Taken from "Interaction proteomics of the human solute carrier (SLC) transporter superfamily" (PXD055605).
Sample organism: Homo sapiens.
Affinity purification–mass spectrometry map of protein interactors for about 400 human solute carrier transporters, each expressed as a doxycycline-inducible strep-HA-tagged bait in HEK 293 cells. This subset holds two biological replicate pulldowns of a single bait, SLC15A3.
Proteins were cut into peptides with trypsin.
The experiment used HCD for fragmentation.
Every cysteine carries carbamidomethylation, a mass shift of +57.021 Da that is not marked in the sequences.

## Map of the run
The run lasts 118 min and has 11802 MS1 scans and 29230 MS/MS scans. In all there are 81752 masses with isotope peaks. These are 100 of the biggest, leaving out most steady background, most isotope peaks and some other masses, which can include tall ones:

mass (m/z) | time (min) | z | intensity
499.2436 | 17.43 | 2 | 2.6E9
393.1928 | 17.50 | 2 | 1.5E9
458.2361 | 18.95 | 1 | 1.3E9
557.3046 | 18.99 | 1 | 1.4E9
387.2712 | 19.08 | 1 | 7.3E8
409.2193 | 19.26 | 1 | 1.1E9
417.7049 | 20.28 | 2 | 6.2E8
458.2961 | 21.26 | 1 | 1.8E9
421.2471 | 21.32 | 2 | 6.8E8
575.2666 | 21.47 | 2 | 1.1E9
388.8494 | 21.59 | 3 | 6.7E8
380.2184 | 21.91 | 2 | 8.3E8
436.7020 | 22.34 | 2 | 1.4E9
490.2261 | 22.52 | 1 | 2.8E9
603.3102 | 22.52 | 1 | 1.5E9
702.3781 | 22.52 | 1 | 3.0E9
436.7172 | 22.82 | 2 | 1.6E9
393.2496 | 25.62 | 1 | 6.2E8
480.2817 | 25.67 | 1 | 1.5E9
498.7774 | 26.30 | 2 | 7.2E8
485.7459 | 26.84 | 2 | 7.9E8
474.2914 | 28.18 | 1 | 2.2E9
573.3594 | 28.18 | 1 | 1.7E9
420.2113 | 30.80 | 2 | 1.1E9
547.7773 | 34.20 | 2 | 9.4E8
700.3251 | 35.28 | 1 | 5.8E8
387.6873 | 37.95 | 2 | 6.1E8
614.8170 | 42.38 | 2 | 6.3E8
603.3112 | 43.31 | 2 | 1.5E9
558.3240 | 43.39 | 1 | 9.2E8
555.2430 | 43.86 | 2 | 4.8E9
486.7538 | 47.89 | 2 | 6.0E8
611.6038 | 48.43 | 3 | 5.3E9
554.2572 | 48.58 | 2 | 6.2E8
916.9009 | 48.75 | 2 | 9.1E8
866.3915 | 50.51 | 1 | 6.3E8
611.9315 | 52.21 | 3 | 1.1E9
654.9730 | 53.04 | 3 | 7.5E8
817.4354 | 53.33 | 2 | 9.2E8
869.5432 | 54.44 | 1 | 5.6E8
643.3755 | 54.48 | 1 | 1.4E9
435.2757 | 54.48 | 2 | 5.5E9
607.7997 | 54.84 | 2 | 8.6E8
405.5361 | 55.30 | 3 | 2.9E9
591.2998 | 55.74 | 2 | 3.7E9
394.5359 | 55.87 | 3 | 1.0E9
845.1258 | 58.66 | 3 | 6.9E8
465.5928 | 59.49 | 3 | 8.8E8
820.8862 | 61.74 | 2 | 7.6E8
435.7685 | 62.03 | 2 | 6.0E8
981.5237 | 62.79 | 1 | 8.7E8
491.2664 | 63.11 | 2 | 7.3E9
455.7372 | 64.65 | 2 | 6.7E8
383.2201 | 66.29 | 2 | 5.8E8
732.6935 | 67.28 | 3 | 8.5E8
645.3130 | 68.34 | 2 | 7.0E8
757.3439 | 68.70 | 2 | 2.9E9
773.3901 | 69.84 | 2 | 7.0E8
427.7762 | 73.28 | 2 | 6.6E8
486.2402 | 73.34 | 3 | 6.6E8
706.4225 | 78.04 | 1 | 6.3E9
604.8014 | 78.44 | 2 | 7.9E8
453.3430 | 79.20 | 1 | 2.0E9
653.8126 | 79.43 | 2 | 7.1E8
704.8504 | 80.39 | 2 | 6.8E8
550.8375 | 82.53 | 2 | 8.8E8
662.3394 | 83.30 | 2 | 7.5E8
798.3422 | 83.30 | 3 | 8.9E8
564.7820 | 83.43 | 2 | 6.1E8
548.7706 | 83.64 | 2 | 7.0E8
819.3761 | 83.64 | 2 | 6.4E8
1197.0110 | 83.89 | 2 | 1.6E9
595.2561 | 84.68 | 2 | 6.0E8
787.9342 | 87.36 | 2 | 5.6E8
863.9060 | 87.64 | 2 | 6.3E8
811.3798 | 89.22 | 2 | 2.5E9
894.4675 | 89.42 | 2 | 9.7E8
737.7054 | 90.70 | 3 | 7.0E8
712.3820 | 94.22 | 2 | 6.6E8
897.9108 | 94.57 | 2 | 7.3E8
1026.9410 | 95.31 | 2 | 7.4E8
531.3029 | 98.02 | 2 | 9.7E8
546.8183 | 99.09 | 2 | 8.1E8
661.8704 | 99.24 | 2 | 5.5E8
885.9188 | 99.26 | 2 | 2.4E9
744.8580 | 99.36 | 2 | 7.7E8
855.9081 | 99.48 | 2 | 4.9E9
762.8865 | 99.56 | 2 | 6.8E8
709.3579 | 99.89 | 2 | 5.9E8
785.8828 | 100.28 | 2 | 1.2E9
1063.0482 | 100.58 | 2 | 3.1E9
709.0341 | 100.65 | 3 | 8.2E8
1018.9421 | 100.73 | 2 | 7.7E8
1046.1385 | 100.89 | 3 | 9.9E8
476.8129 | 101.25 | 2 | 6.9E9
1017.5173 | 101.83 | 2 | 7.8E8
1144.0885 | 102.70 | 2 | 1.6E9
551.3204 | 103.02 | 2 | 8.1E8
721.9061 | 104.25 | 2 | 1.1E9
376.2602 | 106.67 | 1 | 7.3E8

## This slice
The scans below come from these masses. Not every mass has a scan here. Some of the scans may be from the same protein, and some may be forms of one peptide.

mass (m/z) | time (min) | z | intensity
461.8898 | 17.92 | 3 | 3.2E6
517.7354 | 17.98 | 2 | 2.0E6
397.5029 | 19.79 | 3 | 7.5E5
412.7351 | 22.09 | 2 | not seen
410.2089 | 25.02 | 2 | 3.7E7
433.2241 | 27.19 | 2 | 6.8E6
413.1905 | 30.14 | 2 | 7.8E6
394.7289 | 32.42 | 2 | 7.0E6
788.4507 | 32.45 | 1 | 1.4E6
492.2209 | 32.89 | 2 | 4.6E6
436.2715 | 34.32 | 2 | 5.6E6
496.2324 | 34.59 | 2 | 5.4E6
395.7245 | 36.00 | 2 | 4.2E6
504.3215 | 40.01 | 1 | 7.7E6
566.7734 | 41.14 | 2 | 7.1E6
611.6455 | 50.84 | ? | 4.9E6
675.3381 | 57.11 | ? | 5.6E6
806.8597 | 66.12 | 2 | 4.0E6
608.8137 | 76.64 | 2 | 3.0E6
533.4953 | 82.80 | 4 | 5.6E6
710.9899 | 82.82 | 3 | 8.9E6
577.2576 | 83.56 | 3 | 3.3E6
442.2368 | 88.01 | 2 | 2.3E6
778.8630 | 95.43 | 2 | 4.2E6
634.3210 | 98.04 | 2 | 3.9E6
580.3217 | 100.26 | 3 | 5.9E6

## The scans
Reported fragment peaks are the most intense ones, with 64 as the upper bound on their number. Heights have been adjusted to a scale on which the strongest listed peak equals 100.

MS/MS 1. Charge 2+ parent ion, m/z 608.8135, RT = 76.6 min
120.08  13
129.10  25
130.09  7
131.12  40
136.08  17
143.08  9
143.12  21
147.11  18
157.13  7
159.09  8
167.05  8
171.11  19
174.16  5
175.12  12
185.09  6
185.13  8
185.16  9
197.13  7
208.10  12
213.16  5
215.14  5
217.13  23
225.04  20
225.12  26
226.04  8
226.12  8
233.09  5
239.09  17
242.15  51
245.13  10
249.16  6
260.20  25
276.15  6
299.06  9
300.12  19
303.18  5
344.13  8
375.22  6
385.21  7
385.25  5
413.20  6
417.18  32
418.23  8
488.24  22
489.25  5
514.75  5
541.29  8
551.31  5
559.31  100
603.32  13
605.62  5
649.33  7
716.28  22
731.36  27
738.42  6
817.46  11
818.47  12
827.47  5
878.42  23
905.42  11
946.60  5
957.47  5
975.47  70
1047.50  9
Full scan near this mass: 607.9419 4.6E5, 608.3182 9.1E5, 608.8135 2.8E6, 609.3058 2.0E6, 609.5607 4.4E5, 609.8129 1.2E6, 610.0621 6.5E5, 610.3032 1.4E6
Proposed peptide: LQPFGDPSDLK
Reliability: firm
From: Protein ABHD15 (ABHD15, Q6UXT9)
Peak assignments:
120.08  13 (F immonium)
129.10  25 (y1-H2O)
130.09  7 (y1-NH3)
131.12  40 (?)
136.08  17 (?)
143.08  9 (?)
143.12  21 (?)
147.11  18 (y1)
157.13  7 (?)
159.09  8 (?)
167.05  8 (?)
171.11  19 (?)
174.16  5 (?)
175.12  12 (?)
185.09  6 (int(PS))
185.13  8 (?)
185.16  9 (?)
197.13  7 (?)
208.10  12 (?)
213.16  5 (?)
215.14  5 (?)
217.13  23 (int(PF-CO))
225.04  20 (?)
225.12  26 (b2-NH3)
226.04  8 (?)
226.12  8 (int(QP))
233.09  5 (?)
239.09  17 (?)
242.15  51 (b2)
245.13  10 (int(PF))
249.16  6 (?)
260.20  25 (y2)
276.15  6 (?)
299.06  9 (?)
300.12  19 (int(DPS))
303.18  5 (?)
344.13  8 (?)
375.22  6 (y3)
385.21  7 (?)
385.25  5 (?)
413.20  6 (int(PSDL))
417.18  32 (int(PFGD))
418.23  8 (?)
488.24  22 (y9++)
489.25  5 (?)
514.75  5 (?)
541.29  8 (y5-H2O)
551.31  5 (?)
559.31  100 (y5)
603.32  13 (?)
605.62  5 (?)
649.33  7 (?)
716.28  22 (?)
731.36  27 (y7)
738.42  6 (?)
817.46  11 (?)
818.47  12 (?)
827.47  5 (?)
878.42  23 (y8)
905.42  11 (?)
946.60  5 (?)
957.47  5 (y9-H2O)
975.47  70 (y9)
1047.50  9 (?)

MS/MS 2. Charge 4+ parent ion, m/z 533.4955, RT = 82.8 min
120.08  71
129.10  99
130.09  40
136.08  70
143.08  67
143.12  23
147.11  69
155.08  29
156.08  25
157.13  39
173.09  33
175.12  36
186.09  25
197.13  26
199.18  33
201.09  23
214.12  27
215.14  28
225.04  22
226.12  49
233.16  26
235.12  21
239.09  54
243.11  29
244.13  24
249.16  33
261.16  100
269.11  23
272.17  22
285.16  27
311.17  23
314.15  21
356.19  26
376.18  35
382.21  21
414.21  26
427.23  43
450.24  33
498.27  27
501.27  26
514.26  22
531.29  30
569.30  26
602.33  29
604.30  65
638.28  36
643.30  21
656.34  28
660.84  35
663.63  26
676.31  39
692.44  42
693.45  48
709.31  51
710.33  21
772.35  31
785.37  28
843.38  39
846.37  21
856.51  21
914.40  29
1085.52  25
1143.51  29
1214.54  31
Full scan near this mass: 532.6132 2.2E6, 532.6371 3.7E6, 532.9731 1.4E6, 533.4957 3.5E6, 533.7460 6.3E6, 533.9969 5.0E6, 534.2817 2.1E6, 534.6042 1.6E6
Proposed peptide: AADRLEEEIEEHAFDDNK
Reliability: firm
From: Transmembrane and coiled-coil domain-containing protein 3 (TMCO3, Q6UWJ1)
Peak assignments:
120.08  71 (F immonium)
129.10  99 (y1-H2O)
130.09  40 (y1-NH3)
136.08  70 (?)
143.08  67 (b2)
143.12  23 (?)
147.11  69 (y1)
155.08  29 (?)
156.08  25 (?)
157.13  39 (?)
173.09  33 (?)
175.12  36 (?)
186.09  25 (?)
197.13  26 (?)
199.18  33 (?)
201.09  23 (?)
214.12  27 (?)
215.14  28 (?)
225.04  22 (?)
226.12  49 (?)
233.16  26 (?)
235.12  21 (?)
239.09  54 (?)
243.11  29 (?)
244.13  24 (y2-NH3)
249.16  33 (?)
261.16  100 (y2)
269.11  23 (?)
272.17  22 (?)
285.16  27 (?)
311.17  23 (?)
314.15  21 (?)
356.19  26 (?)
376.18  35 (y3)
382.21  21 (?)
414.21  26 (b4)
427.23  43 (?)
450.24  33 (?)
498.27  27 (?)
501.27  26 (?)
514.26  22 (b9++)
531.29  30 (?)
569.30  26 (?)
602.33  29 (?)
604.30  65 (?)
638.28  36 (y5)
643.30  21 (b11++)
656.34  28 (b6)
660.84  35 (?)
663.63  26 (y16+++)
676.31  39 (?)
692.44  42 (?)
693.45  48 (?)
709.31  51 (y6)
710.33  21 (?)
772.35  31 (?)
785.37  28 (b7)
843.38  39 (?)
846.37  21 (y7)
856.51  21 (?)
914.40  29 (b8)
1085.52  25 (?)
1143.51  29 (?)
1214.54  31 (?)

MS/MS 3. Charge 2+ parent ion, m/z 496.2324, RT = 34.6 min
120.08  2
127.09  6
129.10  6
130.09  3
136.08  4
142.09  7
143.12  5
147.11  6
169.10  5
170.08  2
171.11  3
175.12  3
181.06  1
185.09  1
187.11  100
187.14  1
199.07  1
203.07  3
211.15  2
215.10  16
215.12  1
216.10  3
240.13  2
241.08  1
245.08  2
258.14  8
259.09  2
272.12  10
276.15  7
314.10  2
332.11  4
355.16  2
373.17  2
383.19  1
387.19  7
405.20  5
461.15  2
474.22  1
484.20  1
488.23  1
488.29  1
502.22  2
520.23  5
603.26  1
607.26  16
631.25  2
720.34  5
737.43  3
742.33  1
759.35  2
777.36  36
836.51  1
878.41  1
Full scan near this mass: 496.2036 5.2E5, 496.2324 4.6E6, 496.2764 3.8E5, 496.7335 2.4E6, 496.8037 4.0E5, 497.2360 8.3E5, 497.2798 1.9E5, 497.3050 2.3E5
Proposed peptide: DVGLSDEEK
Reliability: firm
From: Transmembrane and coiled-coil domain-containing protein 3 (TMCO3, Q6UWJ1)
Peak assignments:
120.08  2 (?)
127.09  6 (?)
129.10  6 (y1-H2O)
130.09  3 (y1-NH3)
136.08  4 (?)
142.09  7 (?)
143.12  5 (int(GL-CO))
147.11  6 (y1)
169.10  5 (?)
170.08  2 (?)
171.11  3 (int(GL))
175.12  3 (?)
181.06  1 (?)
185.09  1 (?)
187.11  100 (a2)
187.14  1 (?)
199.07  1 (?)
203.07  3 (int(SD))
211.15  2 (?)
215.10  16 (b2)
215.12  1 (?)
216.10  3 (?)
240.13  2 (?)
241.08  1 (int(EE-H2O))
245.08  2 (int(DE))
258.14  8 (y2-H2O)
259.09  2 (int(EE))
272.12  10 (b3)
276.15  7 (y2)
314.10  2 (int(SDE-H2O))
332.11  4 (int(SDE))
355.16  2 (?)
373.17  2 (int(GLSD))
383.19  1 (?)
387.19  7 (y3-H2O)
405.20  5 (y3)
461.15  2 (int(SDEE))
474.22  1 (?)
484.20  1 (?)
488.23  1 (?)
488.29  1 (?)
502.22  2 (y4-H2O)
520.23  5 (y4)
603.26  1 (?)
607.26  16 (y5)
631.25  2 (?)
720.34  5 (y6)
737.43  3 (?)
742.33  1 (?)
759.35  2 (y7-H2O)
777.36  36 (y7)
836.51  1 (?)
878.41  1 (?)

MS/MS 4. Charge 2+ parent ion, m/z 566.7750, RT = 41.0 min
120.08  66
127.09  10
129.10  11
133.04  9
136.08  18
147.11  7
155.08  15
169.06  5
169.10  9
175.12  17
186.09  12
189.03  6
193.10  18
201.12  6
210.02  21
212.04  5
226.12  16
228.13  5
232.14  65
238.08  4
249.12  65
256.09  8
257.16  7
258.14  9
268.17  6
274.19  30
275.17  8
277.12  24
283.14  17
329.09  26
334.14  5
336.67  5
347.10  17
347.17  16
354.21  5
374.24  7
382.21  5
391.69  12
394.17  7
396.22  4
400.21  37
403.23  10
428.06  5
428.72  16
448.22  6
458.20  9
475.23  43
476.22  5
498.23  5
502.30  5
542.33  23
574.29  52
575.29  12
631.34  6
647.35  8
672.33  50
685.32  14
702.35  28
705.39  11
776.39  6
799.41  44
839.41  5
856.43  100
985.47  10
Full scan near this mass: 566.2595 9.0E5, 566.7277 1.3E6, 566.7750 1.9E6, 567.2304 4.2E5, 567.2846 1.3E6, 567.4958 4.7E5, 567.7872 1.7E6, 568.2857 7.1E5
Proposed peptide: FEGPQVQDGR
Reliability: firm
From: Galactosylgalactosylxylosylprotein 3-beta-glucuronosyltransferase 3 (B3GAT3, O94766)
Peak assignments:
120.08  66 (F immonium)
127.09  10 (int(GP-CO))
129.10  11 (?)
133.04  9 (?)
136.08  18 (?)
147.11  7 (?)
155.08  15 (int(GP))
169.06  5 (?)
169.10  9 (?)
175.12  17 (y1)
186.09  12 (?)
189.03  6 (?)
193.10  18 (?)
201.12  6 (?)
210.02  21 (?)
212.04  5 (?)
226.12  16 (int(PQ))
228.13  5 (int(QV))
232.14  65 (y2)
238.08  4 (?)
249.12  65 (a2)
256.09  8 (?)
257.16  7 (?)
258.14  9 (?)
268.17  6 (?)
274.19  30 (?)
275.17  8 (?)
277.12  24 (b2)
283.14  17 (int(GPQ))
329.09  26 (?)
334.14  5 (b3)
336.67  5 (?)
347.10  17 (?)
347.17  16 (y3)
354.21  5 (?)
374.24  7 (?)
382.21  5 (int(GPQV))
391.69  12 (y7-NH3++)
394.17  7 (?)
396.22  4 (?)
400.21  37 (y7++)
403.23  10 (?)
428.06  5 (?)
428.72  16 (y8++)
448.22  6 (?)
458.20  9 (y4-NH3)
475.23  43 (y4)
476.22  5 (?)
498.23  5 (?)
502.30  5 (?)
542.33  23 (?)
574.29  52 (y5)
575.29  12 (?)
631.34  6 (?)
647.35  8 (?)
672.33  50 (?)
685.32  14 (y6-NH3)
702.35  28 (y6)
705.39  11 (?)
776.39  6 (?)
799.41  44 (?)
839.41  5 (y8-NH3)
856.43  100 (y8)
985.47  10 (y9)

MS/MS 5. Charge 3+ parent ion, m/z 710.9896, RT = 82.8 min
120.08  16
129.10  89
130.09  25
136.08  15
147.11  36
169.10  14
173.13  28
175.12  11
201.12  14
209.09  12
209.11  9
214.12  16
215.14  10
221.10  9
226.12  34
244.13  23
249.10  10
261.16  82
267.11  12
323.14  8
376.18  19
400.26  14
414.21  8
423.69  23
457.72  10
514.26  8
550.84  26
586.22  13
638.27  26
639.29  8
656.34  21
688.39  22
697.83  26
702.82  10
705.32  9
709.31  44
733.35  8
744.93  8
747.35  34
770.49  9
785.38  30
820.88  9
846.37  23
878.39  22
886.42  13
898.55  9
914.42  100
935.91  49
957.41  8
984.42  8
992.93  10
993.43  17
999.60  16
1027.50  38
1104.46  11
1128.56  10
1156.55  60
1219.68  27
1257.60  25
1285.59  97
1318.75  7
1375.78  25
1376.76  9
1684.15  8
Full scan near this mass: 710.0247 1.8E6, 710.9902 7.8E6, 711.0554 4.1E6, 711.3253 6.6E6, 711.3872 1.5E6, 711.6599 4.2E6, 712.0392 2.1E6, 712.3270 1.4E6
The same neutral mass as scan 2, in a different charge state and at about the same time. Shared peaks include that scan's b8, b9++, y1, y2, y3, y5, y6 and y7.
Proposed peptide: AADRLEEEIEEHAFDDNK
Reliability: firm
From: Transmembrane and coiled-coil domain-containing protein 3 (TMCO3, Q6UWJ1)
Peak assignments:
120.08  16 (F immonium)
129.10  89 (y1-H2O)
130.09  25 (y1-NH3)
136.08  15 (?)
147.11  36 (y1)
169.10  14 (?)
173.13  28 (?)
175.12  11 (?)
201.12  14 (?)
209.09  12 (?)
209.11  9 (?)
214.12  16 (?)
215.14  10 (?)
221.10  9 (?)
226.12  34 (?)
244.13  23 (y2-NH3)
249.10  10 (int(EH-H2O))
261.16  82 (y2)
267.11  12 (int(EH))
323.14  8 (?)
376.18  19 (y3)
400.26  14 (?)
414.21  8 (b4)
423.69  23 (y7++)
457.72  10 (b8++)
514.26  8 (b9++)
550.84  26 (?)
586.22  13 (?)
638.27  26 (y5)
639.29  8 (?)
656.34  21 (b6)
688.39  22 (?)
697.83  26 (?)
702.82  10 (b12-H2O++)
705.32  9 (precursor-NH3+++)
709.31  44 (y6)
733.35  8 (?)
744.93  8 (?)
747.35  34 (b13++)
770.49  9 (?)
785.38  30 (b7)
820.88  9 (b14++)
846.37  23 (y7)
878.39  22 (b15++)
886.42  13 (a8)
898.55  9 (?)
914.42  100 (b8)
935.91  49 (b16++)
957.41  8 (y8-H2O)
984.42  8 (b17-NH3++)
992.93  10 (b17++)
993.43  17 (b17++ 13C)
999.60  16 (?)
1027.50  38 (b9)
1104.46  11 (y9)
1128.56  10 (?)
1156.55  60 (b10)
1219.68  27 (?)
1257.60  25 (a11)
1285.59  97 (b11)
1318.75  7 (?)
1375.78  25 (?)
1376.76  9 (?)
1684.15  8 (?)

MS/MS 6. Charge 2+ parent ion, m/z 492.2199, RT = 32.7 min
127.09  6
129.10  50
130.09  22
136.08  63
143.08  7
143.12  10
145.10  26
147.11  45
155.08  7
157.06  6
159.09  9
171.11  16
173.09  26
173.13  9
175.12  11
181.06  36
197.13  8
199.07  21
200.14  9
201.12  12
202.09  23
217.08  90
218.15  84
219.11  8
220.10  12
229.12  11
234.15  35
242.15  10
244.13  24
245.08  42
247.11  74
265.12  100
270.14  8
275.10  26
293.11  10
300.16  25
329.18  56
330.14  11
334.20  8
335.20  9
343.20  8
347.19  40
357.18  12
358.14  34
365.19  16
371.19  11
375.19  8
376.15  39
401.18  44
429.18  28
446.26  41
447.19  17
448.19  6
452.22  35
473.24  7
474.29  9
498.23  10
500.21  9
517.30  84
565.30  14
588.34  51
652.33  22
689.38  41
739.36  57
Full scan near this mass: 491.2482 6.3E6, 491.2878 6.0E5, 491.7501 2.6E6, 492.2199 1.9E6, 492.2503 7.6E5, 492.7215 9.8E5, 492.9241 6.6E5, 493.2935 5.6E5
Proposed peptide: DESSLSMSK
Reliability: firm
From: Oxysterol-binding protein-related protein 8 (OSBPL8, Q9BZF1)
Peak assignments:
127.09  6 (?)
129.10  50 (y1-H2O)
130.09  22 (y1-NH3)
136.08  63 (?)
143.08  7 (?)
143.12  10 (?)
145.10  26 (?)
147.11  45 (y1)
155.08  7 (?)
157.06  6 (?)
159.09  9 (?)
171.11  16 (?)
173.09  26 (?)
173.13  9 (?)
175.12  11 (?)
181.06  36 (?)
197.13  8 (?)
199.07  21 (?)
200.14  9 (?)
201.12  12 (?)
202.09  23 (?)
217.08  90 (a2)
218.15  84 (?)
219.11  8 (?)
220.10  12 (?)
229.12  11 (?)
234.15  35 (y2)
242.15  10 (?)
244.13  24 (?)
245.08  42 (b2)
247.11  74 (?)
265.12  100 (?)
270.14  8 (?)
275.10  26 (?)
293.11  10 (?)
300.16  25 (?)
329.18  56 (?)
330.14  11 (?)
334.20  8 (?)
335.20  9 (?)
343.20  8 (?)
347.19  40 (?)
357.18  12 (?)
358.14  34 (?)
365.19  16 (y3)
371.19  11 (?)
375.19  8 (int(SSLS))
376.15  39 (?)
401.18  44 (?)
429.18  28 (?)
446.26  41 (?)
447.19  17 (?)
448.19  6 (?)
452.22  35 (y4)
473.24  7 (?)
474.29  9 (?)
498.23  10 (?)
500.21  9 (?)
517.30  84 (?)
565.30  14 (y5)
588.34  51 (?)
652.33  22 (y6)
689.38  41 (?)
739.36  57 (y7)

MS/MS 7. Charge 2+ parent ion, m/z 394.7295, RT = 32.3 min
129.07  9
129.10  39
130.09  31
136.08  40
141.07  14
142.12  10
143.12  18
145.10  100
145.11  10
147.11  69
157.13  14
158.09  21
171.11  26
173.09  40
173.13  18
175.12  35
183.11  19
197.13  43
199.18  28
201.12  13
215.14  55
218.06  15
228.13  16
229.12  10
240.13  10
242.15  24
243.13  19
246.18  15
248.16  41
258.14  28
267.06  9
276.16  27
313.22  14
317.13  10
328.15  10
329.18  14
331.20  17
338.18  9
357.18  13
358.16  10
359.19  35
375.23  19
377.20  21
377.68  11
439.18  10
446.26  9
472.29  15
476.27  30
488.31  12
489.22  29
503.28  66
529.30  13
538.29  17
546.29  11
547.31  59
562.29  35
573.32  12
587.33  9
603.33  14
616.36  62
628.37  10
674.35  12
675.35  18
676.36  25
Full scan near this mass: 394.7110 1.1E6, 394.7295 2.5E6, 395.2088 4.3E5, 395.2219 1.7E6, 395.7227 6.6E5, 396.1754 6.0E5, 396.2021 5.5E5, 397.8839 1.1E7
Proposed peptide: TAIGAVEK
Reliability: firm
From: Transmembrane and coiled-coil domain-containing protein 3 (TMCO3, Q6UWJ1)
Peak assignments:
129.07  9 (?)
129.10  39 (y1-H2O)
130.09  31 (y1-NH3)
136.08  40 (?)
141.07  14 (?)
142.12  10 (?)
143.12  18 (?)
145.10  100 (a2)
145.11  10 (?)
147.11  69 (y1)
157.13  14 (?)
158.09  21 (?)
171.11  26 (?)
173.09  40 (b2)
173.13  18 (?)
175.12  35 (?)
183.11  19 (?)
197.13  43 (?)
199.18  28 (?)
201.12  13 (?)
215.14  55 (?)
218.06  15 (?)
228.13  16 (int(GAV))
229.12  10 (?)
240.13  10 (?)
242.15  24 (int(AIG))
243.13  19 (?)
246.18  15 (?)
248.16  41 (?)
258.14  28 (y2-H2O)
267.06  9 (?)
276.16  27 (y2)
313.22  14 (?)
317.13  10 (?)
328.15  10 (?)
329.18  14 (?)
331.20  17 (?)
338.18  9 (?)
357.18  13 (int(GAVE))
358.16  10 (?)
359.19  35 (?)
375.23  19 (y3)
377.20  21 (?)
377.68  11 (?)
439.18  10 (?)
446.26  9 (y4)
472.29  15 (?)
476.27  30 (?)
488.31  12 (?)
489.22  29 (?)
503.28  66 (y5)
529.30  13 (?)
538.29  17 (?)
546.29  11 (?)
547.31  59 (?)
562.29  35 (?)
573.32  12 (?)
587.33  9 (?)
603.33  14 (?)
616.36  62 (y6)
628.37  10 (?)
674.35  12 (?)
675.35  18 (?)
676.36  25 (?)

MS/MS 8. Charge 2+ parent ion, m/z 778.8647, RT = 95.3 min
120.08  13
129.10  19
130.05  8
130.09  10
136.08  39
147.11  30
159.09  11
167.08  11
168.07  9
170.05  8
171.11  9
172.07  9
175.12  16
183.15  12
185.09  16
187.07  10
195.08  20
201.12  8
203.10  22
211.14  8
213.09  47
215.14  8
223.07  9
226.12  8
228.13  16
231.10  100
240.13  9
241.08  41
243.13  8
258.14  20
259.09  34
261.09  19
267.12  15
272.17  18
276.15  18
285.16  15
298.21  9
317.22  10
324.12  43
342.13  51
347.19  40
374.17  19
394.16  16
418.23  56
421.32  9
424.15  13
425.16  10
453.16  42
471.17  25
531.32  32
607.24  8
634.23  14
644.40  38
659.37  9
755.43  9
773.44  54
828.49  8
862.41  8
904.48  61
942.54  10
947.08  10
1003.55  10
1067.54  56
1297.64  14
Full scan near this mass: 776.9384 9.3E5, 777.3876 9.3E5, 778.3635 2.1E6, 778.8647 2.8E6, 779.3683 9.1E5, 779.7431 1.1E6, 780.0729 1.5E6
Proposed peptide: EETEYMELLAAEK as its M+1 isotope
Reliability: firm
From: Transmembrane and coiled-coil domain-containing protein 3 (TMCO3, Q6UWJ1)
Peak assignments:
120.08  13 (?)
129.10  19 (y1-H2O)
130.05  8 (?)
130.09  10 (y1-NH3)
136.08  39 (Y immonium)
147.11  30 (y1)
159.09  11 (?)
167.08  11 (?)
168.07  9 (?)
170.05  8 (?)
171.11  9 (?)
172.07  9 (?)
175.12  16 (?)
183.15  12 (?)
185.09  16 (?)
187.07  10 (?)
195.08  20 (?)
201.12  8 (?)
203.10  22 (?)
211.14  8 (?)
213.09  47 (?)
215.14  8 (int(EL-CO))
223.07  9 (?)
226.12  8 (?)
228.13  16 (?)
231.10  100 (a2)
240.13  9 (?)
241.08  41 (b2-H2O)
243.13  8 (int(EL))
258.14  20 (y2-H2O)
259.09  34 (b2)
261.09  19 (int(ME))
267.12  15 (?)
272.17  18 (?)
276.15  18 (y2)
285.16  15 (?)
298.21  9 (int(LLA))
317.22  10 (?)
324.12  43 (?)
342.13  51 (b3-H2O)
347.19  40 (y3)
374.17  19 (int(MEL))
394.16  16 (int(TEY))
418.23  56 (y4)
421.32  9 (?)
424.15  13 (int(EYM))
425.16  10 (?)
453.16  42 (?)
471.17  25 (b4-H2O)
531.32  32 (y5)
607.24  8 (?)
634.23  14 (b5-H2O)
644.40  38 (y6)
659.37  9 (?)
755.43  9 (y7-H2O)
773.44  54 (y7)
828.49  8 (?)
862.41  8 (?)
904.48  61 (y8)
942.54  10 (?)
947.08  10 (?)
1003.55  10 (?)
1067.54  56 (y9)
1297.64  14 (y11)

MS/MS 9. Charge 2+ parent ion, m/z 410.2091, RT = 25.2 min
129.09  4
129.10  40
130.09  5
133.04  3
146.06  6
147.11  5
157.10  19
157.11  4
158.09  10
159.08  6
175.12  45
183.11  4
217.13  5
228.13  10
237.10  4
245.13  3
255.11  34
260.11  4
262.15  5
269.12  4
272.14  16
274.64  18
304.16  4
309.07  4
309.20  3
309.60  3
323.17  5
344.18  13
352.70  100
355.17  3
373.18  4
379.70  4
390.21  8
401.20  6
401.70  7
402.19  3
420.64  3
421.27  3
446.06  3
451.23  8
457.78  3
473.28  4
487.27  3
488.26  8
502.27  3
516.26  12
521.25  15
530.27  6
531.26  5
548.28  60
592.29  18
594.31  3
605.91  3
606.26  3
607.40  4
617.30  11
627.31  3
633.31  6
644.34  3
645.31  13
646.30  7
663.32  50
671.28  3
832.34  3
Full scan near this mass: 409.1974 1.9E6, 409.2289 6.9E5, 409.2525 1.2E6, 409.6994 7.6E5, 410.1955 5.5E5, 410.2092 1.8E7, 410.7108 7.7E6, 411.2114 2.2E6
Proposed peptide: GVAAMQSR
Reliability: firm
From: Transmembrane and coiled-coil domain-containing protein 3 (TMCO3, Q6UWJ1)
Peak assignments:
129.09  4 (?)
129.10  40 (a2)
130.09  5 (?)
133.04  3 (?)
146.06  6 (?)
147.11  5 (?)
157.10  19 (b2)
157.11  4 (y1-H2O)
158.09  10 (y1-NH3)
159.08  6 (?)
175.12  45 (y1)
183.11  4 (?)
217.13  5 (?)
228.13  10 (b3)
237.10  4 (?)
245.13  3 (y2-NH3)
255.11  34 (?)
260.11  4 (?)
262.15  5 (y2)
269.12  4 (?)
272.14  16 (?)
274.64  18 (?)
304.16  4 (?)
309.07  4 (?)
309.20  3 (?)
309.60  3 (?)
323.17  5 (?)
344.18  13 (?)
352.70  100 (?)
355.17  3 (?)
373.18  4 (y3-NH3)
379.70  4 (?)
390.21  8 (y3)
401.20  6 (precursor-H2O++)
401.70  7 (precursor-NH3++)
402.19  3 (?)
420.64  3 (?)
421.27  3 (?)
446.06  3 (?)
451.23  8 (?)
457.78  3 (?)
473.28  4 (?)
487.27  3 (?)
488.26  8 (?)
502.27  3 (?)
516.26  12 (?)
521.25  15 (y4)
530.27  6 (?)
531.26  5 (?)
548.28  60 (?)
592.29  18 (y5)
594.31  3 (?)
605.91  3 (?)
606.26  3 (?)
607.40  4 (?)
617.30  11 (?)
627.31  3 (?)
633.31  6 (?)
644.34  3 (?)
645.31  13 (?)
646.30  7 (y6-NH3)
663.32  50 (y6)
671.28  3 (?)
832.34  3 (?)

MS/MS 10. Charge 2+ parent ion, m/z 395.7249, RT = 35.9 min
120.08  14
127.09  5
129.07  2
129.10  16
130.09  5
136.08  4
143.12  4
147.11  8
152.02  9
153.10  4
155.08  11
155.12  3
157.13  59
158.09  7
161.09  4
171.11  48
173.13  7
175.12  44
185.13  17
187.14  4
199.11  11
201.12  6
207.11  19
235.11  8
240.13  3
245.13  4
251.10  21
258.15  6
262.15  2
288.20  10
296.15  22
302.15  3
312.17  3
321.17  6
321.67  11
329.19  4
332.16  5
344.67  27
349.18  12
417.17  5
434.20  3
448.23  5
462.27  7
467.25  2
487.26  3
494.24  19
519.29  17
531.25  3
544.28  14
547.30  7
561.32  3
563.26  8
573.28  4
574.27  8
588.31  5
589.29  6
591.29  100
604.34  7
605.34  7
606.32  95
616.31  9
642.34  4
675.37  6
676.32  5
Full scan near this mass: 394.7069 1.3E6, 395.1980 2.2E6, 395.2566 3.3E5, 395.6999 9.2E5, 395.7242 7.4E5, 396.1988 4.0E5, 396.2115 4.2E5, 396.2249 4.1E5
Proposed peptide: ALSGLSSR
Reliability: firm
From: Phosphatidate cytidylyltransferase 1 (CDS1, Q92903)
Peak assignments:
120.08  14 (?)
127.09  5 (?)
129.07  2 (?)
129.10  16 (?)
130.09  5 (?)
136.08  4 (?)
143.12  4 (?)
147.11  8 (?)
152.02  9 (?)
153.10  4 (?)
155.08  11 (?)
155.12  3 (?)
157.13  59 (a2)
158.09  7 (y1-NH3)
161.09  4 (?)
171.11  48 (?)
173.13  7 (?)
175.12  44 (y1)
185.13  17 (b2)
187.14  4 (?)
199.11  11 (?)
201.12  6 (?)
207.11  19 (?)
235.11  8 (?)
240.13  3 (int(LSG-H2O))
245.13  4 (y2-NH3)
251.10  21 (?)
258.15  6 (int(LSG))
262.15  2 (y2)
288.20  10 (?)
296.15  22 (?)
302.15  3 (?)
312.17  3 (?)
321.17  6 (?)
321.67  11 (?)
329.19  4 (?)
332.16  5 (y3-NH3)
344.67  27 (?)
349.18  12 (y3)
417.17  5 (?)
434.20  3 (?)
448.23  5 (?)
462.27  7 (y4)
467.25  2 (?)
487.26  3 (?)
494.24  19 (?)
519.29  17 (y5)
531.25  3 (?)
544.28  14 (?)
547.30  7 (?)
561.32  3 (?)
563.26  8 (?)
573.28  4 (?)
574.27  8 (?)
588.31  5 (y6-H2O)
589.29  6 (y6-NH3)
591.29  100 (?)
604.34  7 (?)
605.34  7 (?)
606.32  95 (y6)
616.31  9 (?)
642.34  4 (?)
675.37  6 (?)
676.32  5 (?)

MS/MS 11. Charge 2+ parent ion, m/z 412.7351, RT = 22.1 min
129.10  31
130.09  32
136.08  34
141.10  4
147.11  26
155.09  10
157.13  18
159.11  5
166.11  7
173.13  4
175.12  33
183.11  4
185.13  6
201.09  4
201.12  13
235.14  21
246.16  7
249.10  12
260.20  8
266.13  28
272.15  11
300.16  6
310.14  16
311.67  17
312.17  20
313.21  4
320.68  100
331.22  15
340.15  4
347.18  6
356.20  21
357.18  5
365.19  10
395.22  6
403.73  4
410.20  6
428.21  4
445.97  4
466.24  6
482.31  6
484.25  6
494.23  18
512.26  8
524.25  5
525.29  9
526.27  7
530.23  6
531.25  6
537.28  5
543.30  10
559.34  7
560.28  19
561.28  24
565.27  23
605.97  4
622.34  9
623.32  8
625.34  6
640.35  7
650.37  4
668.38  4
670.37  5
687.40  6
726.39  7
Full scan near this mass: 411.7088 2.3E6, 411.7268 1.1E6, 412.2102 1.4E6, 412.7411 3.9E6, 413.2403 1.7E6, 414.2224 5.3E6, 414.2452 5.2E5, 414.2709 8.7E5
Proposed peptide: HQVEALK
Reliability: firm
From: Transmembrane and coiled-coil domain-containing protein 3 (TMCO3, Q6UWJ1)
Peak assignments:
129.10  31 (y1-H2O)
130.09  32 (y1-NH3)
136.08  34 (?)
141.10  4 (?)
147.11  26 (y1)
155.09  10 (?)
157.13  18 (?)
159.11  5 (?)
166.11  7 (?)
173.13  4 (?)
175.12  33 (?)
183.11  4 (?)
185.13  6 (?)
201.09  4 (?)
201.12  13 (?)
235.14  21 (?)
246.16  7 (?)
249.10  12 (b2-NH3)
260.20  8 (y2)
266.13  28 (b2)
272.15  11 (?)
300.16  6 (int(VEA))
310.14  16 (?)
311.67  17 (?)
312.17  20 (?)
313.21  4 (?)
320.68  100 (?)
331.22  15 (?)
340.15  4 (?)
347.18  6 (b3-H2O)
356.20  21 (?)
357.18  5 (int(QVE))
365.19  10 (b3)
395.22  6 (?)
403.73  4 (precursor-H2O++)
410.20  6 (?)
428.21  4 (int(QVEA))
445.97  4 (?)
466.24  6 (?)
482.31  6 (?)
484.25  6 (?)
494.23  18 (b4)
512.26  8 (?)
524.25  5 (?)
525.29  9 (?)
526.27  7 (?)
530.23  6 (?)
531.25  6 (?)
537.28  5 (a5)
543.30  10 (?)
559.34  7 (?)
560.28  19 (?)
561.28  24 (?)
565.27  23 (b5)
605.97  4 (?)
622.34  9 (?)
623.32  8 (?)
625.34  6 (?)
640.35  7 (?)
650.37  4 (?)
668.38  4 (?)
670.37  5 (?)
687.40  6 (y6)
726.39  7 (?)

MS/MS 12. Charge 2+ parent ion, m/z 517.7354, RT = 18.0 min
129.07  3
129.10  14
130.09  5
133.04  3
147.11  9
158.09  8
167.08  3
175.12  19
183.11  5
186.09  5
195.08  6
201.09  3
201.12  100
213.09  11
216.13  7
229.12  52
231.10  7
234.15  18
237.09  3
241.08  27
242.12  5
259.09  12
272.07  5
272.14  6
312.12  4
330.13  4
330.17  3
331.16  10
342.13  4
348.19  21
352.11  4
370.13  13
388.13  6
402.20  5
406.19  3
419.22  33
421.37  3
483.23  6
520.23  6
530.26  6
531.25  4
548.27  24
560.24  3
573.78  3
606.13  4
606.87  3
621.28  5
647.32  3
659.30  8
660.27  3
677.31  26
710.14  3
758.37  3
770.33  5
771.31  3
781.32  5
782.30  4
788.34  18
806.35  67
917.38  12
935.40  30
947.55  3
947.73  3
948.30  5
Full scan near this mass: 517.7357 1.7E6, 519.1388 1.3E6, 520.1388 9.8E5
Proposed peptide: VEEEEANSK
Reliability: firm
From: Transmembrane and coiled-coil domain-containing protein 3 (TMCO3, Q6UWJ1)
Peak assignments:
129.07  3 (?)
129.10  14 (y1-H2O)
130.09  5 (y1-NH3)
133.04  3 (?)
147.11  9 (y1)
158.09  8 (int(AN-CO))
167.08  3 (?)
175.12  19 (?)
183.11  5 (?)
186.09  5 (int(AN))
195.08  6 (?)
201.09  3 (int(EA))
201.12  100 (a2)
213.09  11 (?)
216.13  7 (y2-H2O)
229.12  52 (b2)
231.10  7 (int(EE-CO))
234.15  18 (y2)
237.09  3 (?)
241.08  27 (int(EE-H2O))
242.12  5 (?)
259.09  12 (int(EE))
272.07  5 (?)
272.14  6 (?)
312.12  4 (int(EEA-H2O))
330.13  4 (int(EEA))
330.17  3 (y3-H2O)
331.16  10 (y3-NH3)
342.13  4 (?)
348.19  21 (y3)
352.11  4 (?)
370.13  13 (int(EEE-H2O))
388.13  6 (int(EEE))
402.20  5 (y4-NH3)
406.19  3 (?)
419.22  33 (y4)
421.37  3 (?)
483.23  6 (?)
520.23  6 (?)
530.26  6 (y5-H2O)
531.25  4 (y5-NH3)
548.27  24 (y5)
560.24  3 (?)
573.78  3 (?)
606.13  4 (?)
606.87  3 (?)
621.28  5 (?)
647.32  3 (?)
659.30  8 (y6-H2O)
660.27  3 (?)
677.31  26 (y6)
710.14  3 (?)
758.37  3 (?)
770.33  5 (?)
771.31  3 (?)
781.32  5 (?)
782.30  4 (?)
788.34  18 (y7-H2O)
806.35  67 (y7)
917.38  12 (y8-H2O)
935.40  30 (y8)
947.55  3 (?)
947.73  3 (?)
948.30  5 (?)

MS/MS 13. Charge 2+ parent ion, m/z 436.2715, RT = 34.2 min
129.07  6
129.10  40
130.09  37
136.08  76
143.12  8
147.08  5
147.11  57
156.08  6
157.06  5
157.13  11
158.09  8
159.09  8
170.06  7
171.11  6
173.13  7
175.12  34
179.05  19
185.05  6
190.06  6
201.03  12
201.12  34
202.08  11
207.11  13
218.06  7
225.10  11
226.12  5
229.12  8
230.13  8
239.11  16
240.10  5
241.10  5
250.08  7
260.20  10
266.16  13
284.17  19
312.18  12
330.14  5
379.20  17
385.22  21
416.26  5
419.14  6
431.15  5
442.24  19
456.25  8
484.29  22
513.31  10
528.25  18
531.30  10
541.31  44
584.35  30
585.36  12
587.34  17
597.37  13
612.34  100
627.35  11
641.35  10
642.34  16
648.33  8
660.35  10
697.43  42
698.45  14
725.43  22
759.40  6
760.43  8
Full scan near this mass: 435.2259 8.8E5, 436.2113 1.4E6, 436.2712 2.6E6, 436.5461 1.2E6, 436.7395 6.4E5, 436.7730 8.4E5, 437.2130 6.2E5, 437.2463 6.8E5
Proposed peptide: RDVAVAIK
Reliability: good
From: Ephrin type-A receptor 7 (EPHA7, Q15375)
Peak assignments:
129.07  6 (?)
129.10  40 (y1-H2O)
130.09  37 (y1-NH3)
136.08  76 (?)
143.12  8 (?)
147.08  5 (?)
147.11  57 (y1)
156.08  6 (?)
157.06  5 (?)
157.13  11 (?)
158.09  8 (?)
159.09  8 (?)
170.06  7 (?)
171.11  6 (?)
173.13  7 (?)
175.12  34 (?)
179.05  19 (?)
185.05  6 (?)
190.06  6 (?)
201.03  12 (?)
201.12  34 (?)
202.08  11 (?)
207.11  13 (?)
218.06  7 (?)
225.10  11 (?)
226.12  5 (?)
229.12  8 (?)
230.13  8 (?)
239.11  16 (?)
240.10  5 (?)
241.10  5 (?)
250.08  7 (?)
260.20  10 (y2)
266.16  13 (?)
284.17  19 (?)
312.18  12 (?)
330.14  5 (?)
379.20  17 (?)
385.22  21 (?)
416.26  5 (?)
419.14  6 (?)
431.15  5 (?)
442.24  19 (b4)
456.25  8 (?)
484.29  22 (?)
513.31  10 (a5)
528.25  18 (?)
531.30  10 (?)
541.31  44 (b5)
584.35  30 (a6)
585.36  12 (?)
587.34  17 (?)
597.37  13 (?)
612.34  100 (b6)
627.35  11 (?)
641.35  10 (?)
642.34  16 (?)
648.33  8 (?)
660.35  10 (?)
697.43  42 (a7)
698.45  14 (?)
725.43  22 (b7)
759.40  6 (?)
760.43  8 (?)

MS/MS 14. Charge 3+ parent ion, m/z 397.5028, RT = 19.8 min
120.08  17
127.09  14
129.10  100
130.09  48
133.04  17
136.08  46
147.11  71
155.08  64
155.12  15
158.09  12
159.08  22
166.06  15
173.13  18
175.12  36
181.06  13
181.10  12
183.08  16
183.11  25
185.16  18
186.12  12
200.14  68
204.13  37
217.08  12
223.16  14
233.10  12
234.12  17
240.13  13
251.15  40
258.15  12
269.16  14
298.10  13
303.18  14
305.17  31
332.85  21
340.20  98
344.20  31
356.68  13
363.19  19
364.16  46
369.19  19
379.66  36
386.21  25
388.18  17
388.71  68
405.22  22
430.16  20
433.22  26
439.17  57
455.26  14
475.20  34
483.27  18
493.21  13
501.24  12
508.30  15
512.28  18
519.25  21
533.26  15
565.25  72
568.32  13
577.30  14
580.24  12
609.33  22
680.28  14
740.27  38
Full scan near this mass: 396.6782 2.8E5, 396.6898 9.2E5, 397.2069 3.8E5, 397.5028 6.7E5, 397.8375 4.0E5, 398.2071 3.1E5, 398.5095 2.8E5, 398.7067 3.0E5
Proposed peptide: EALHCSECGK
Reliability: firm
From: Zinc finger protein PLAGL2 (PLAGL2, Q9UPG8)
Peak assignments:
120.08  17 (?)
127.09  14 (?)
129.10  100 (y1-H2O)
130.09  48 (y1-NH3)
133.04  17 (C(cam) immonium)
136.08  46 (?)
147.11  71 (y1)
155.08  64 (?)
155.12  15 (?)
158.09  12 (?)
159.08  22 (?)
166.06  15 (?)
173.13  18 (?)
175.12  36 (?)
181.06  13 (?)
181.10  12 (?)
183.08  16 (b2-H2O)
183.11  25 (?)
185.16  18 (?)
186.12  12 (y2-H2O)
200.14  68 (?)
204.13  37 (y2)
217.08  12 (?)
223.16  14 (?)
233.10  12 (?)
234.12  17 (?)
240.13  13 (?)
251.15  40 (?)
258.15  12 (?)
269.16  14 (?)
298.10  13 (?)
303.18  14 (?)
305.17  31 (?)
332.85  21 (?)
340.20  98 (?)
344.20  31 (?)
356.68  13 (?)
363.19  19 (?)
364.16  46 (y3)
369.19  19 (?)
379.66  36 (?)
386.21  25 (?)
388.18  17 (?)
388.71  68 (?)
405.22  22 (?)
430.16  20 (y7-H2O++)
433.22  26 (b4-H2O)
439.17  57 (y7++)
455.26  14 (?)
475.20  34 (y4-H2O)
483.27  18 (?)
493.21  13 (y4)
501.24  12 (?)
508.30  15 (?)
512.28  18 (?)
519.25  21 (?)
533.26  15 (?)
565.25  72 (?)
568.32  13 (?)
577.30  14 (?)
580.24  12 (y5)
609.33  22 (?)
680.28  14 (b6-H2O)
740.27  38 (y6)

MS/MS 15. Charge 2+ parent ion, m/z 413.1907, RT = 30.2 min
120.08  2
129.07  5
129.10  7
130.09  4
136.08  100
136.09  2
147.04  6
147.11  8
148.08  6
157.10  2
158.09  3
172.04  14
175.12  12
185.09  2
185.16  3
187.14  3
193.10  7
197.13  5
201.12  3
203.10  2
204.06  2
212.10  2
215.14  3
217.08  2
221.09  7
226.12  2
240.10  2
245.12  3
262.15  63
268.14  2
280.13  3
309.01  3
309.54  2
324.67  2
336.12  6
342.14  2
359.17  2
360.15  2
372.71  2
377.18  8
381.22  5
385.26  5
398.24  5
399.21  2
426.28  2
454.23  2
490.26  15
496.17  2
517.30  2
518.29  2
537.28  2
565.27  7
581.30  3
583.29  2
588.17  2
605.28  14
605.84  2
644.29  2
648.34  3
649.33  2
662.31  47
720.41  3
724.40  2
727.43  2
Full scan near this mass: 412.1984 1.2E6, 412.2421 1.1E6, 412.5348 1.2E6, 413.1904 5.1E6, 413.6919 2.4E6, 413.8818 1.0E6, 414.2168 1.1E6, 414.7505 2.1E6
Proposed peptide: YGDLDSR
Reliability: firm
From: Phosphatidate cytidylyltransferase 1 (CDS1, Q92903)
Peak assignments:
120.08  2 (?)
129.07  5 (?)
129.10  7 (?)
130.09  4 (?)
136.08  100 (Y immonium)
136.09  2 (?)
147.04  6 (?)
147.11  8 (?)
148.08  6 (?)
157.10  2 (?)
158.09  3 (y1-NH3)
172.04  14 (?)
175.12  12 (y1)
185.09  2 (?)
185.16  3 (?)
187.14  3 (?)
193.10  7 (a2)
197.13  5 (?)
201.12  3 (?)
203.10  2 (?)
204.06  2 (?)
212.10  2 (?)
215.14  3 (?)
217.08  2 (?)
221.09  7 (b2)
226.12  2 (?)
240.10  2 (?)
245.12  3 (y2-NH3)
262.15  63 (y2)
268.14  2 (?)
280.13  3 (?)
309.01  3 (?)
309.54  2 (?)
324.67  2 (?)
336.12  6 (b3)
342.14  2 (?)
359.17  2 (y3-H2O)
360.15  2 (y3-NH3)
372.71  2 (?)
377.18  8 (y3)
381.22  5 (?)
385.26  5 (?)
398.24  5 (?)
399.21  2 (?)
426.28  2 (?)
454.23  2 (?)
490.26  15 (y4)
496.17  2 (?)
517.30  2 (?)
518.29  2 (?)
537.28  2 (?)
565.27  7 (?)
581.30  3 (?)
583.29  2 (?)
588.17  2 (?)
605.28  14 (y5)
605.84  2 (?)
644.29  2 (y6-H2O)
648.34  3 (?)
649.33  2 (?)
662.31  47 (y6)
720.41  3 (?)
724.40  2 (?)
727.43  2 (?)

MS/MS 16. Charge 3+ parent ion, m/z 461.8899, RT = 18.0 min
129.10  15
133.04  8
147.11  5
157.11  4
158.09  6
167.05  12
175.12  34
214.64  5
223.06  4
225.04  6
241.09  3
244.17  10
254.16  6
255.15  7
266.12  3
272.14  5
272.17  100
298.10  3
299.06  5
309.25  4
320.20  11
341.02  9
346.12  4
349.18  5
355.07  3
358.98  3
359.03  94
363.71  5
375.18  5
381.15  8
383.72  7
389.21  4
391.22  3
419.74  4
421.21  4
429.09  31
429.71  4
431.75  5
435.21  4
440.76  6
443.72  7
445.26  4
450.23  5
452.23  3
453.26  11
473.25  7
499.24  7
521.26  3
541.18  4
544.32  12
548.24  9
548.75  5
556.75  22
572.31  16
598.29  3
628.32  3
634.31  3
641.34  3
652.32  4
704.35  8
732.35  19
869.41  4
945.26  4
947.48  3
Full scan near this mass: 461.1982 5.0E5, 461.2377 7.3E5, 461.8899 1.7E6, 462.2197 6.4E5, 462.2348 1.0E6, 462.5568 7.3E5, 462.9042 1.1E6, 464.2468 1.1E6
Proposed peptide: RTSGAVCHQDPR
Reliability: firm
From: Inactive rhomboid protein 2 (RHBDF2, Q6PJF5)
Peak assignments:
129.10  15 (?)
133.04  8 (C(cam) immonium)
147.11  5 (?)
157.11  4 (y1-H2O)
158.09  6 (y1-NH3)
167.05  12 (?)
175.12  34 (y1)
214.64  5 (?)
223.06  4 (?)
225.04  6 (?)
241.09  3 (?)
244.17  10 (?)
254.16  6 (y2-H2O)
255.15  7 (y2-NH3)
266.12  3 (?)
272.14  5 (?)
272.17  100 (y2)
298.10  3 (?)
299.06  5 (?)
309.25  4 (?)
320.20  11 (?)
341.02  9 (?)
346.12  4 (?)
349.18  5 (?)
355.07  3 (?)
358.98  3 (?)
359.03  94 (?)
363.71  5 (?)
375.18  5 (?)
381.15  8 (int(HQD))
383.72  7 (?)
389.21  4 (?)
391.22  3 (?)
419.74  4 (?)
421.21  4 (?)
429.09  31 (?)
429.71  4 (?)
431.75  5 (?)
435.21  4 (b8++)
440.76  6 (?)
443.72  7 (?)
445.26  4 (a5)
450.23  5 (?)
452.23  3 (?)
453.26  11 (?)
473.25  7 (b5)
499.24  7 (b9++)
521.26  3 (?)
541.18  4 (int(CHQD))
544.32  12 (a6)
548.24  9 (b10-NH3++)
548.75  5 (?)
556.75  22 (b10++)
572.31  16 (b6)
598.29  3 (?)
628.32  3 (?)
634.31  3 (y5-H2O)
641.34  3 (?)
652.32  4 (y5)
704.35  8 (a7)
732.35  19 (b7)
869.41  4 (b8)
945.26  4 (?)
947.48  3 (?)

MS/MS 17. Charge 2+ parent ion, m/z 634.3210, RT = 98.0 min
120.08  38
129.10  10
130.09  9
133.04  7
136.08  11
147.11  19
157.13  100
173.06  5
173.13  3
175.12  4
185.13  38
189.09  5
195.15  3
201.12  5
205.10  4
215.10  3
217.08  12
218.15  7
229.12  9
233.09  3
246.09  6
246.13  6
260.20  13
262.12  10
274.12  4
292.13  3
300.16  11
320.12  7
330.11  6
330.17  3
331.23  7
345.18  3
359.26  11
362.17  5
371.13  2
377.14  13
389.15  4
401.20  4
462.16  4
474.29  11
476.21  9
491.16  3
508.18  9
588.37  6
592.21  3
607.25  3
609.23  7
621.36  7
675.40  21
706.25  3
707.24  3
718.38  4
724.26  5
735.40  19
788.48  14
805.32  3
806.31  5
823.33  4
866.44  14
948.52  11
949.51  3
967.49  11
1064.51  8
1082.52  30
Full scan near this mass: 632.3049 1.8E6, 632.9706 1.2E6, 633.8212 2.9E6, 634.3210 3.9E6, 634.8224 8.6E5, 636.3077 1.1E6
Proposed peptide: DGFCLSGSILAK
Reliability: firm
From: Oxysterol-binding protein-related protein 8 (OSBPL8, Q9BZF1)
Peak assignments:
120.08  38 (F immonium)
129.10  10 (y1-H2O)
130.09  9 (y1-NH3)
133.04  7 (C(cam) immonium)
136.08  11 (?)
147.11  19 (y1)
157.13  100 (?)
173.06  5 (b2)
173.13  3 (?)
175.12  4 (?)
185.13  38 (?)
189.09  5 (?)
195.15  3 (?)
201.12  5 (y2-NH3)
205.10  4 (?)
215.10  3 (?)
217.08  12 (?)
218.15  7 (y2)
229.12  9 (?)
233.09  3 (?)
246.09  6 (?)
246.13  6 (?)
260.20  13 (?)
262.12  10 (?)
274.12  4 (?)
292.13  3 (a3)
300.16  11 (?)
320.12  7 (b3)
330.11  6 (?)
330.17  3 (?)
331.23  7 (y3)
345.18  3 (int(LSGS))
359.26  11 (?)
362.17  5 (?)
371.13  2 (?)
377.14  13 (?)
389.15  4 (?)
401.20  4 (?)
462.16  4 (?)
474.29  11 (?)
476.21  9 (?)
491.16  3 (?)
508.18  9 (?)
588.37  6 (y6)
592.21  3 (?)
607.25  3 (?)
609.23  7 (?)
621.36  7 (?)
675.40  21 (y7)
706.25  3 (?)
707.24  3 (?)
718.38  4 (?)
724.26  5 (?)
735.40  19 (?)
788.48  14 (y8)
805.32  3 (?)
806.31  5 (b8-H2O)
823.33  4 (?)
866.44  14 (?)
948.52  11 (y9)
949.51  3 (?)
967.49  11 (?)
1064.51  8 (?)
1082.52  30 (?)
Probable co-eluting peptide: ALDTMNFDVIK, 2+, precursor 633.82. Ions: b2 185.13, y2 260.20, b3 300.16, y3 359.26, b4 401.20, y4 474.29, y5 621.36, y6 735.40, y7 866.44, y8 967.49, y9 1082.52

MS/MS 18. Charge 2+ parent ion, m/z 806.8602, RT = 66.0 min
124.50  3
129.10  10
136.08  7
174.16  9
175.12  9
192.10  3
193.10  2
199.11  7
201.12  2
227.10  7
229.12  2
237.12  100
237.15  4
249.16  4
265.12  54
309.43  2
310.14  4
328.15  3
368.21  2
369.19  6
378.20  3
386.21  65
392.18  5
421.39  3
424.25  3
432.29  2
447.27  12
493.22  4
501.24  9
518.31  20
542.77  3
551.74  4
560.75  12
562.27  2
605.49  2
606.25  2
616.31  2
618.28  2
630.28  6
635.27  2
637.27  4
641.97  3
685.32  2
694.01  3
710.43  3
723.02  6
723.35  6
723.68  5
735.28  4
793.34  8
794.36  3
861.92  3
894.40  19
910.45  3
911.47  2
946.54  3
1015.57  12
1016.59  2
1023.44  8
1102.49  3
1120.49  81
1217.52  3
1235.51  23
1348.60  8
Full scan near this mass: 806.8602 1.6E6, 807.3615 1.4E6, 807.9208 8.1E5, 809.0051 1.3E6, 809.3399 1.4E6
Proposed peptide: TYIDPETYEDPNR
Reliability: firm
From: Ephrin type-A receptor 7 (EPHA7, Q15375)
Peak assignments:
124.50  3 (?)
129.10  10 (?)
136.08  7 (Y immonium)
174.16  9 (?)
175.12  9 (y1)
192.10  3 (?)
193.10  2 (?)
199.11  7 (int(PE-CO))
201.12  2 (int(ID-CO))
227.10  7 (int(PE))
229.12  2 (int(ID))
237.12  100 (a2)
237.15  4 (?)
249.16  4 (?)
265.12  54 (b2)
309.43  2 (?)
310.14  4 (int(PET-H2O))
328.15  3 (int(PET))
368.21  2 (y3-H2O)
369.19  6 (y3-NH3)
378.20  3 (b3)
386.21  65 (y3)
392.18  5 (int(YID))
421.39  3 (?)
424.25  3 (?)
432.29  2 (?)
447.27  12 (?)
493.22  4 (b4)
501.24  9 (y4)
518.31  20 (?)
542.77  3 (?)
551.74  4 (y9-H2O++)
560.75  12 (y9++)
562.27  2 (?)
605.49  2 (?)
606.25  2 (?)
616.31  2 (?)
618.28  2 (?)
630.28  6 (y5)
635.27  2 (?)
637.27  4 (?)
641.97  3 (?)
685.32  2 (?)
694.01  3 (?)
710.43  3 (?)
723.02  6 (?)
723.35  6 (?)
723.68  5 (?)
735.28  4 (int(PETYED))
793.34  8 (y6)
794.36  3 (?)
861.92  3 (?)
894.40  19 (y7)
910.45  3 (?)
911.47  2 (?)
946.54  3 (?)
1015.57  12 (?)
1016.59  2 (?)
1023.44  8 (y8)
1102.49  3 (y9-H2O)
1120.49  81 (y9)
1217.52  3 (y10-H2O)
1235.51  23 (y10)
1348.60  8 (y11)

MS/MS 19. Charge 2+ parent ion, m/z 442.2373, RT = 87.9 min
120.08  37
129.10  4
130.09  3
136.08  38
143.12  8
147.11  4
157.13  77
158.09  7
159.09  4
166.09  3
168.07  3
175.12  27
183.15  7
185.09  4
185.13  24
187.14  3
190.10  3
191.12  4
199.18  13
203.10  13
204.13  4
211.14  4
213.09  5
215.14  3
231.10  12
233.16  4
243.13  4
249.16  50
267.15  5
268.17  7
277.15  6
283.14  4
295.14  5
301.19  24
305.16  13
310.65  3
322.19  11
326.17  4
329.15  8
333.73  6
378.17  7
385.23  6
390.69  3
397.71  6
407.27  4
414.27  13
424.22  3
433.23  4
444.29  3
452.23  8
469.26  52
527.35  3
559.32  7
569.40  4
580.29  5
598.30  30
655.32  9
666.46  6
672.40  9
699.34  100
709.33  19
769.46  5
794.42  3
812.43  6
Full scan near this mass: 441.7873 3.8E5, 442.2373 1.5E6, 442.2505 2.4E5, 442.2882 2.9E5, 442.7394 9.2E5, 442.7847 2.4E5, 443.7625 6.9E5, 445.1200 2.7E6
Proposed peptide: ALTEFFR
Reliability: firm
From: Protein ABHD15 (ABHD15, Q6UXT9)
Peak assignments:
120.08  37 (F immonium)
129.10  4 (?)
130.09  3 (?)
136.08  38 (?)
143.12  8 (?)
147.11  4 (?)
157.13  77 (a2)
158.09  7 (y1-NH3)
159.09  4 (?)
166.09  3 (?)
168.07  3 (?)
175.12  27 (y1)
183.15  7 (?)
185.09  4 (?)
185.13  24 (b2)
187.14  3 (int(LT-CO))
190.10  3 (?)
191.12  4 (?)
199.18  13 (?)
203.10  13 (int(TE-CO))
204.13  4 (?)
211.14  4 (?)
213.09  5 (int(TE-H2O))
215.14  3 (int(LT))
231.10  12 (int(TE))
233.16  4 (?)
243.13  4 (?)
249.16  50 (?)
267.15  5 (int(FF-CO))
268.17  7 (b3-H2O)
277.15  6 (?)
283.14  4 (?)
295.14  5 (int(FF))
301.19  24 (?)
305.16  13 (y2-NH3)
310.65  3 (?)
322.19  11 (y2)
326.17  4 (?)
329.15  8 (?)
333.73  6 (?)
378.17  7 (int(TEF))
385.23  6 (?)
390.69  3 (?)
397.71  6 (y6-H2O++)
407.27  4 (?)
414.27  13 (?)
424.22  3 (?)
433.23  4 (precursor-H2O++)
444.29  3 (?)
452.23  8 (y3-NH3)
469.26  52 (y3)
527.35  3 (?)
559.32  7 (?)
569.40  4 (?)
580.29  5 (y4-H2O)
598.30  30 (y4)
655.32  9 (?)
666.46  6 (?)
672.40  9 (?)
699.34  100 (y5)
709.33  19 (?)
769.46  5 (?)
794.42  3 (y6-H2O)
812.43  6 (y6)

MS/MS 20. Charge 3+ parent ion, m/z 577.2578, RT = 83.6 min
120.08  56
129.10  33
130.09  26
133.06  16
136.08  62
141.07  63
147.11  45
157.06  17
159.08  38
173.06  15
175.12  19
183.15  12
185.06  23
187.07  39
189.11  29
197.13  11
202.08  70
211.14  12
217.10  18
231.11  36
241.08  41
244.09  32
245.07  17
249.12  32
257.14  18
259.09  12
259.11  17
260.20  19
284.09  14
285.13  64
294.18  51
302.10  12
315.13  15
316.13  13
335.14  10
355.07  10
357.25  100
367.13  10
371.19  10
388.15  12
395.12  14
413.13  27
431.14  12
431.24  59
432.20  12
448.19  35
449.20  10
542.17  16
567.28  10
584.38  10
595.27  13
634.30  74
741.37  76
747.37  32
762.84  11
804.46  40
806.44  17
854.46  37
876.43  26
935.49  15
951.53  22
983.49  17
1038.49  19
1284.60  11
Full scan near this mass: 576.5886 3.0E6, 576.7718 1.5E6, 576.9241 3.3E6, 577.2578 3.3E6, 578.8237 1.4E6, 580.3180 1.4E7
Proposed peptide: ADQEGDEELYFHFK as its M+2 isotope
Reliability: firm
From: Ephrin type-A receptor 7 (EPHA7, Q15375)
Peak assignments:
120.08  56 (F immonium)
129.10  33 (y1-H2O)
130.09  26 (y1-NH3)
133.06  16 (?)
136.08  62 (Y immonium)
141.07  63 (?)
147.11  45 (y1)
157.06  17 (?)
159.08  38 (a2)
173.06  15 (?)
175.12  19 (?)
183.15  12 (?)
185.06  23 (?)
187.07  39 (b2)
189.11  29 (?)
197.13  11 (?)
202.08  70 (?)
211.14  12 (?)
217.10  18 (?)
231.11  36 (?)
241.08  41 (?)
244.09  32 (?)
245.07  17 (?)
249.12  32 (?)
257.14  18 (?)
259.09  12 (?)
259.11  17 (?)
260.20  19 (?)
284.09  14 (int(EGD-H2O))
285.13  64 (?)
294.18  51 (y2)
302.10  12 (int(EGD))
315.13  15 (b3)
316.13  13 (?)
335.14  10 (?)
355.07  10 (?)
357.25  100 (?)
367.13  10 (?)
371.19  10 (y5++)
388.15  12 (?)
395.12  14 (?)
413.13  27 (?)
431.14  12 (int(EGDE))
431.24  59 (y3)
432.20  12 (int(FHF))
448.19  35 (?)
449.20  10 (?)
542.17  16 (?)
567.28  10 (?)
584.38  10 (?)
595.27  13 (?)
634.30  74 (?)
741.37  76 (y5)
747.37  32 (?)
762.84  11 (y12-NH3++)
804.46  40 (?)
806.44  17 (?)
854.46  37 (y6)
876.43  26 (?)
935.49  15 (?)
951.53  22 (?)
983.49  17 (y7)
1038.49  19 (?)
1284.60  11 (y10)

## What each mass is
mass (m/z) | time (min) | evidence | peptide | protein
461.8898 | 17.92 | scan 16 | RTSGAVCHQDPR | RHBDF2
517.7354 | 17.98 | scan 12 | VEEEEANSK | TMCO3
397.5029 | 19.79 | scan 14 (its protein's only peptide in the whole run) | EALHCSECGK | PLAGL2 (rests on one peptide)
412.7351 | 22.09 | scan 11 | HQVEALK | TMCO3
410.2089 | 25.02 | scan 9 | GVAAMQSR | TMCO3
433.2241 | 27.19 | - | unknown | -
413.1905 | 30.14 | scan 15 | YGDLDSR | CDS1
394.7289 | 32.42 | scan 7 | TAIGAVEK | TMCO3
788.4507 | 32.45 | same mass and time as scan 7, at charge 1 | TAIGAVEK | TMCO3
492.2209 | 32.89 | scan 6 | DESSLSMSK | OSBPL8
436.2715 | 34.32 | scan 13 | RDVAVAIK | EPHA7
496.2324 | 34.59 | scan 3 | DVGLSDEEK | TMCO3
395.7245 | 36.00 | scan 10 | ALSGLSSR | CDS1
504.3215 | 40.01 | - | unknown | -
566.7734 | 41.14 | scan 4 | FEGPQVQDGR | B3GAT3
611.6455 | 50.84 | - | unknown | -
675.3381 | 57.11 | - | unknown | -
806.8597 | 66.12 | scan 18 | TYIDPETYEDPNR | EPHA7
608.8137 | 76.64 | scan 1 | LQPFGDPSDLK | ABHD15
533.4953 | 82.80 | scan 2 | AADRLEEEIEEHAFDDNK | TMCO3
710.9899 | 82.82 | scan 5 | AADRLEEEIEEHAFDDNK | TMCO3
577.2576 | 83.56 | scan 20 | ADQEGDEELYFHFK as its M+2 isotope | EPHA7
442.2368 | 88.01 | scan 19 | ALTEFFR | ABHD15
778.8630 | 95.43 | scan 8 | EETEYMELLAAEK as its M+1 isotope | TMCO3
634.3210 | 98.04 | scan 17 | DGFCLSGSILAK | OSBPL8
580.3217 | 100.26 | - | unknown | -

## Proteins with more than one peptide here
- Scans 1 and 19: 2 peptides of Protein ABHD15 (ABHD15, Q6UXT9). These scans cover residues 206-216 and 414-420 of its 468 residues.
- Scans 2, 3, 5, 7, 8, 9, 11 and 12: 7 peptides of Transmembrane and coiled-coil domain-containing protein 3 (TMCO3, Q6UWJ1). These scans cover residues 40-47, 73-89, 149-168, 190-207 and 220-228 of its 677 residues.
- Scans 6 and 17: 2 peptides of Oxysterol-binding protein-related protein 8 (OSBPL8, Q9BZF1). These scans cover residues 86-94 and 528-539 of its 889 residues.
- Scans 10 and 15: 2 peptides of Phosphatidate cytidylyltransferase 1 (CDS1, Q92903). These scans cover residues 47-53 and 75-82 of its 461 residues.
- Scans 13, 18 and 20: 3 peptides of Ephrin type-A receptor 7 (EPHA7, Q15375). These scans cover residues 588-601, 607-619 and 658-665 of its 998 residues.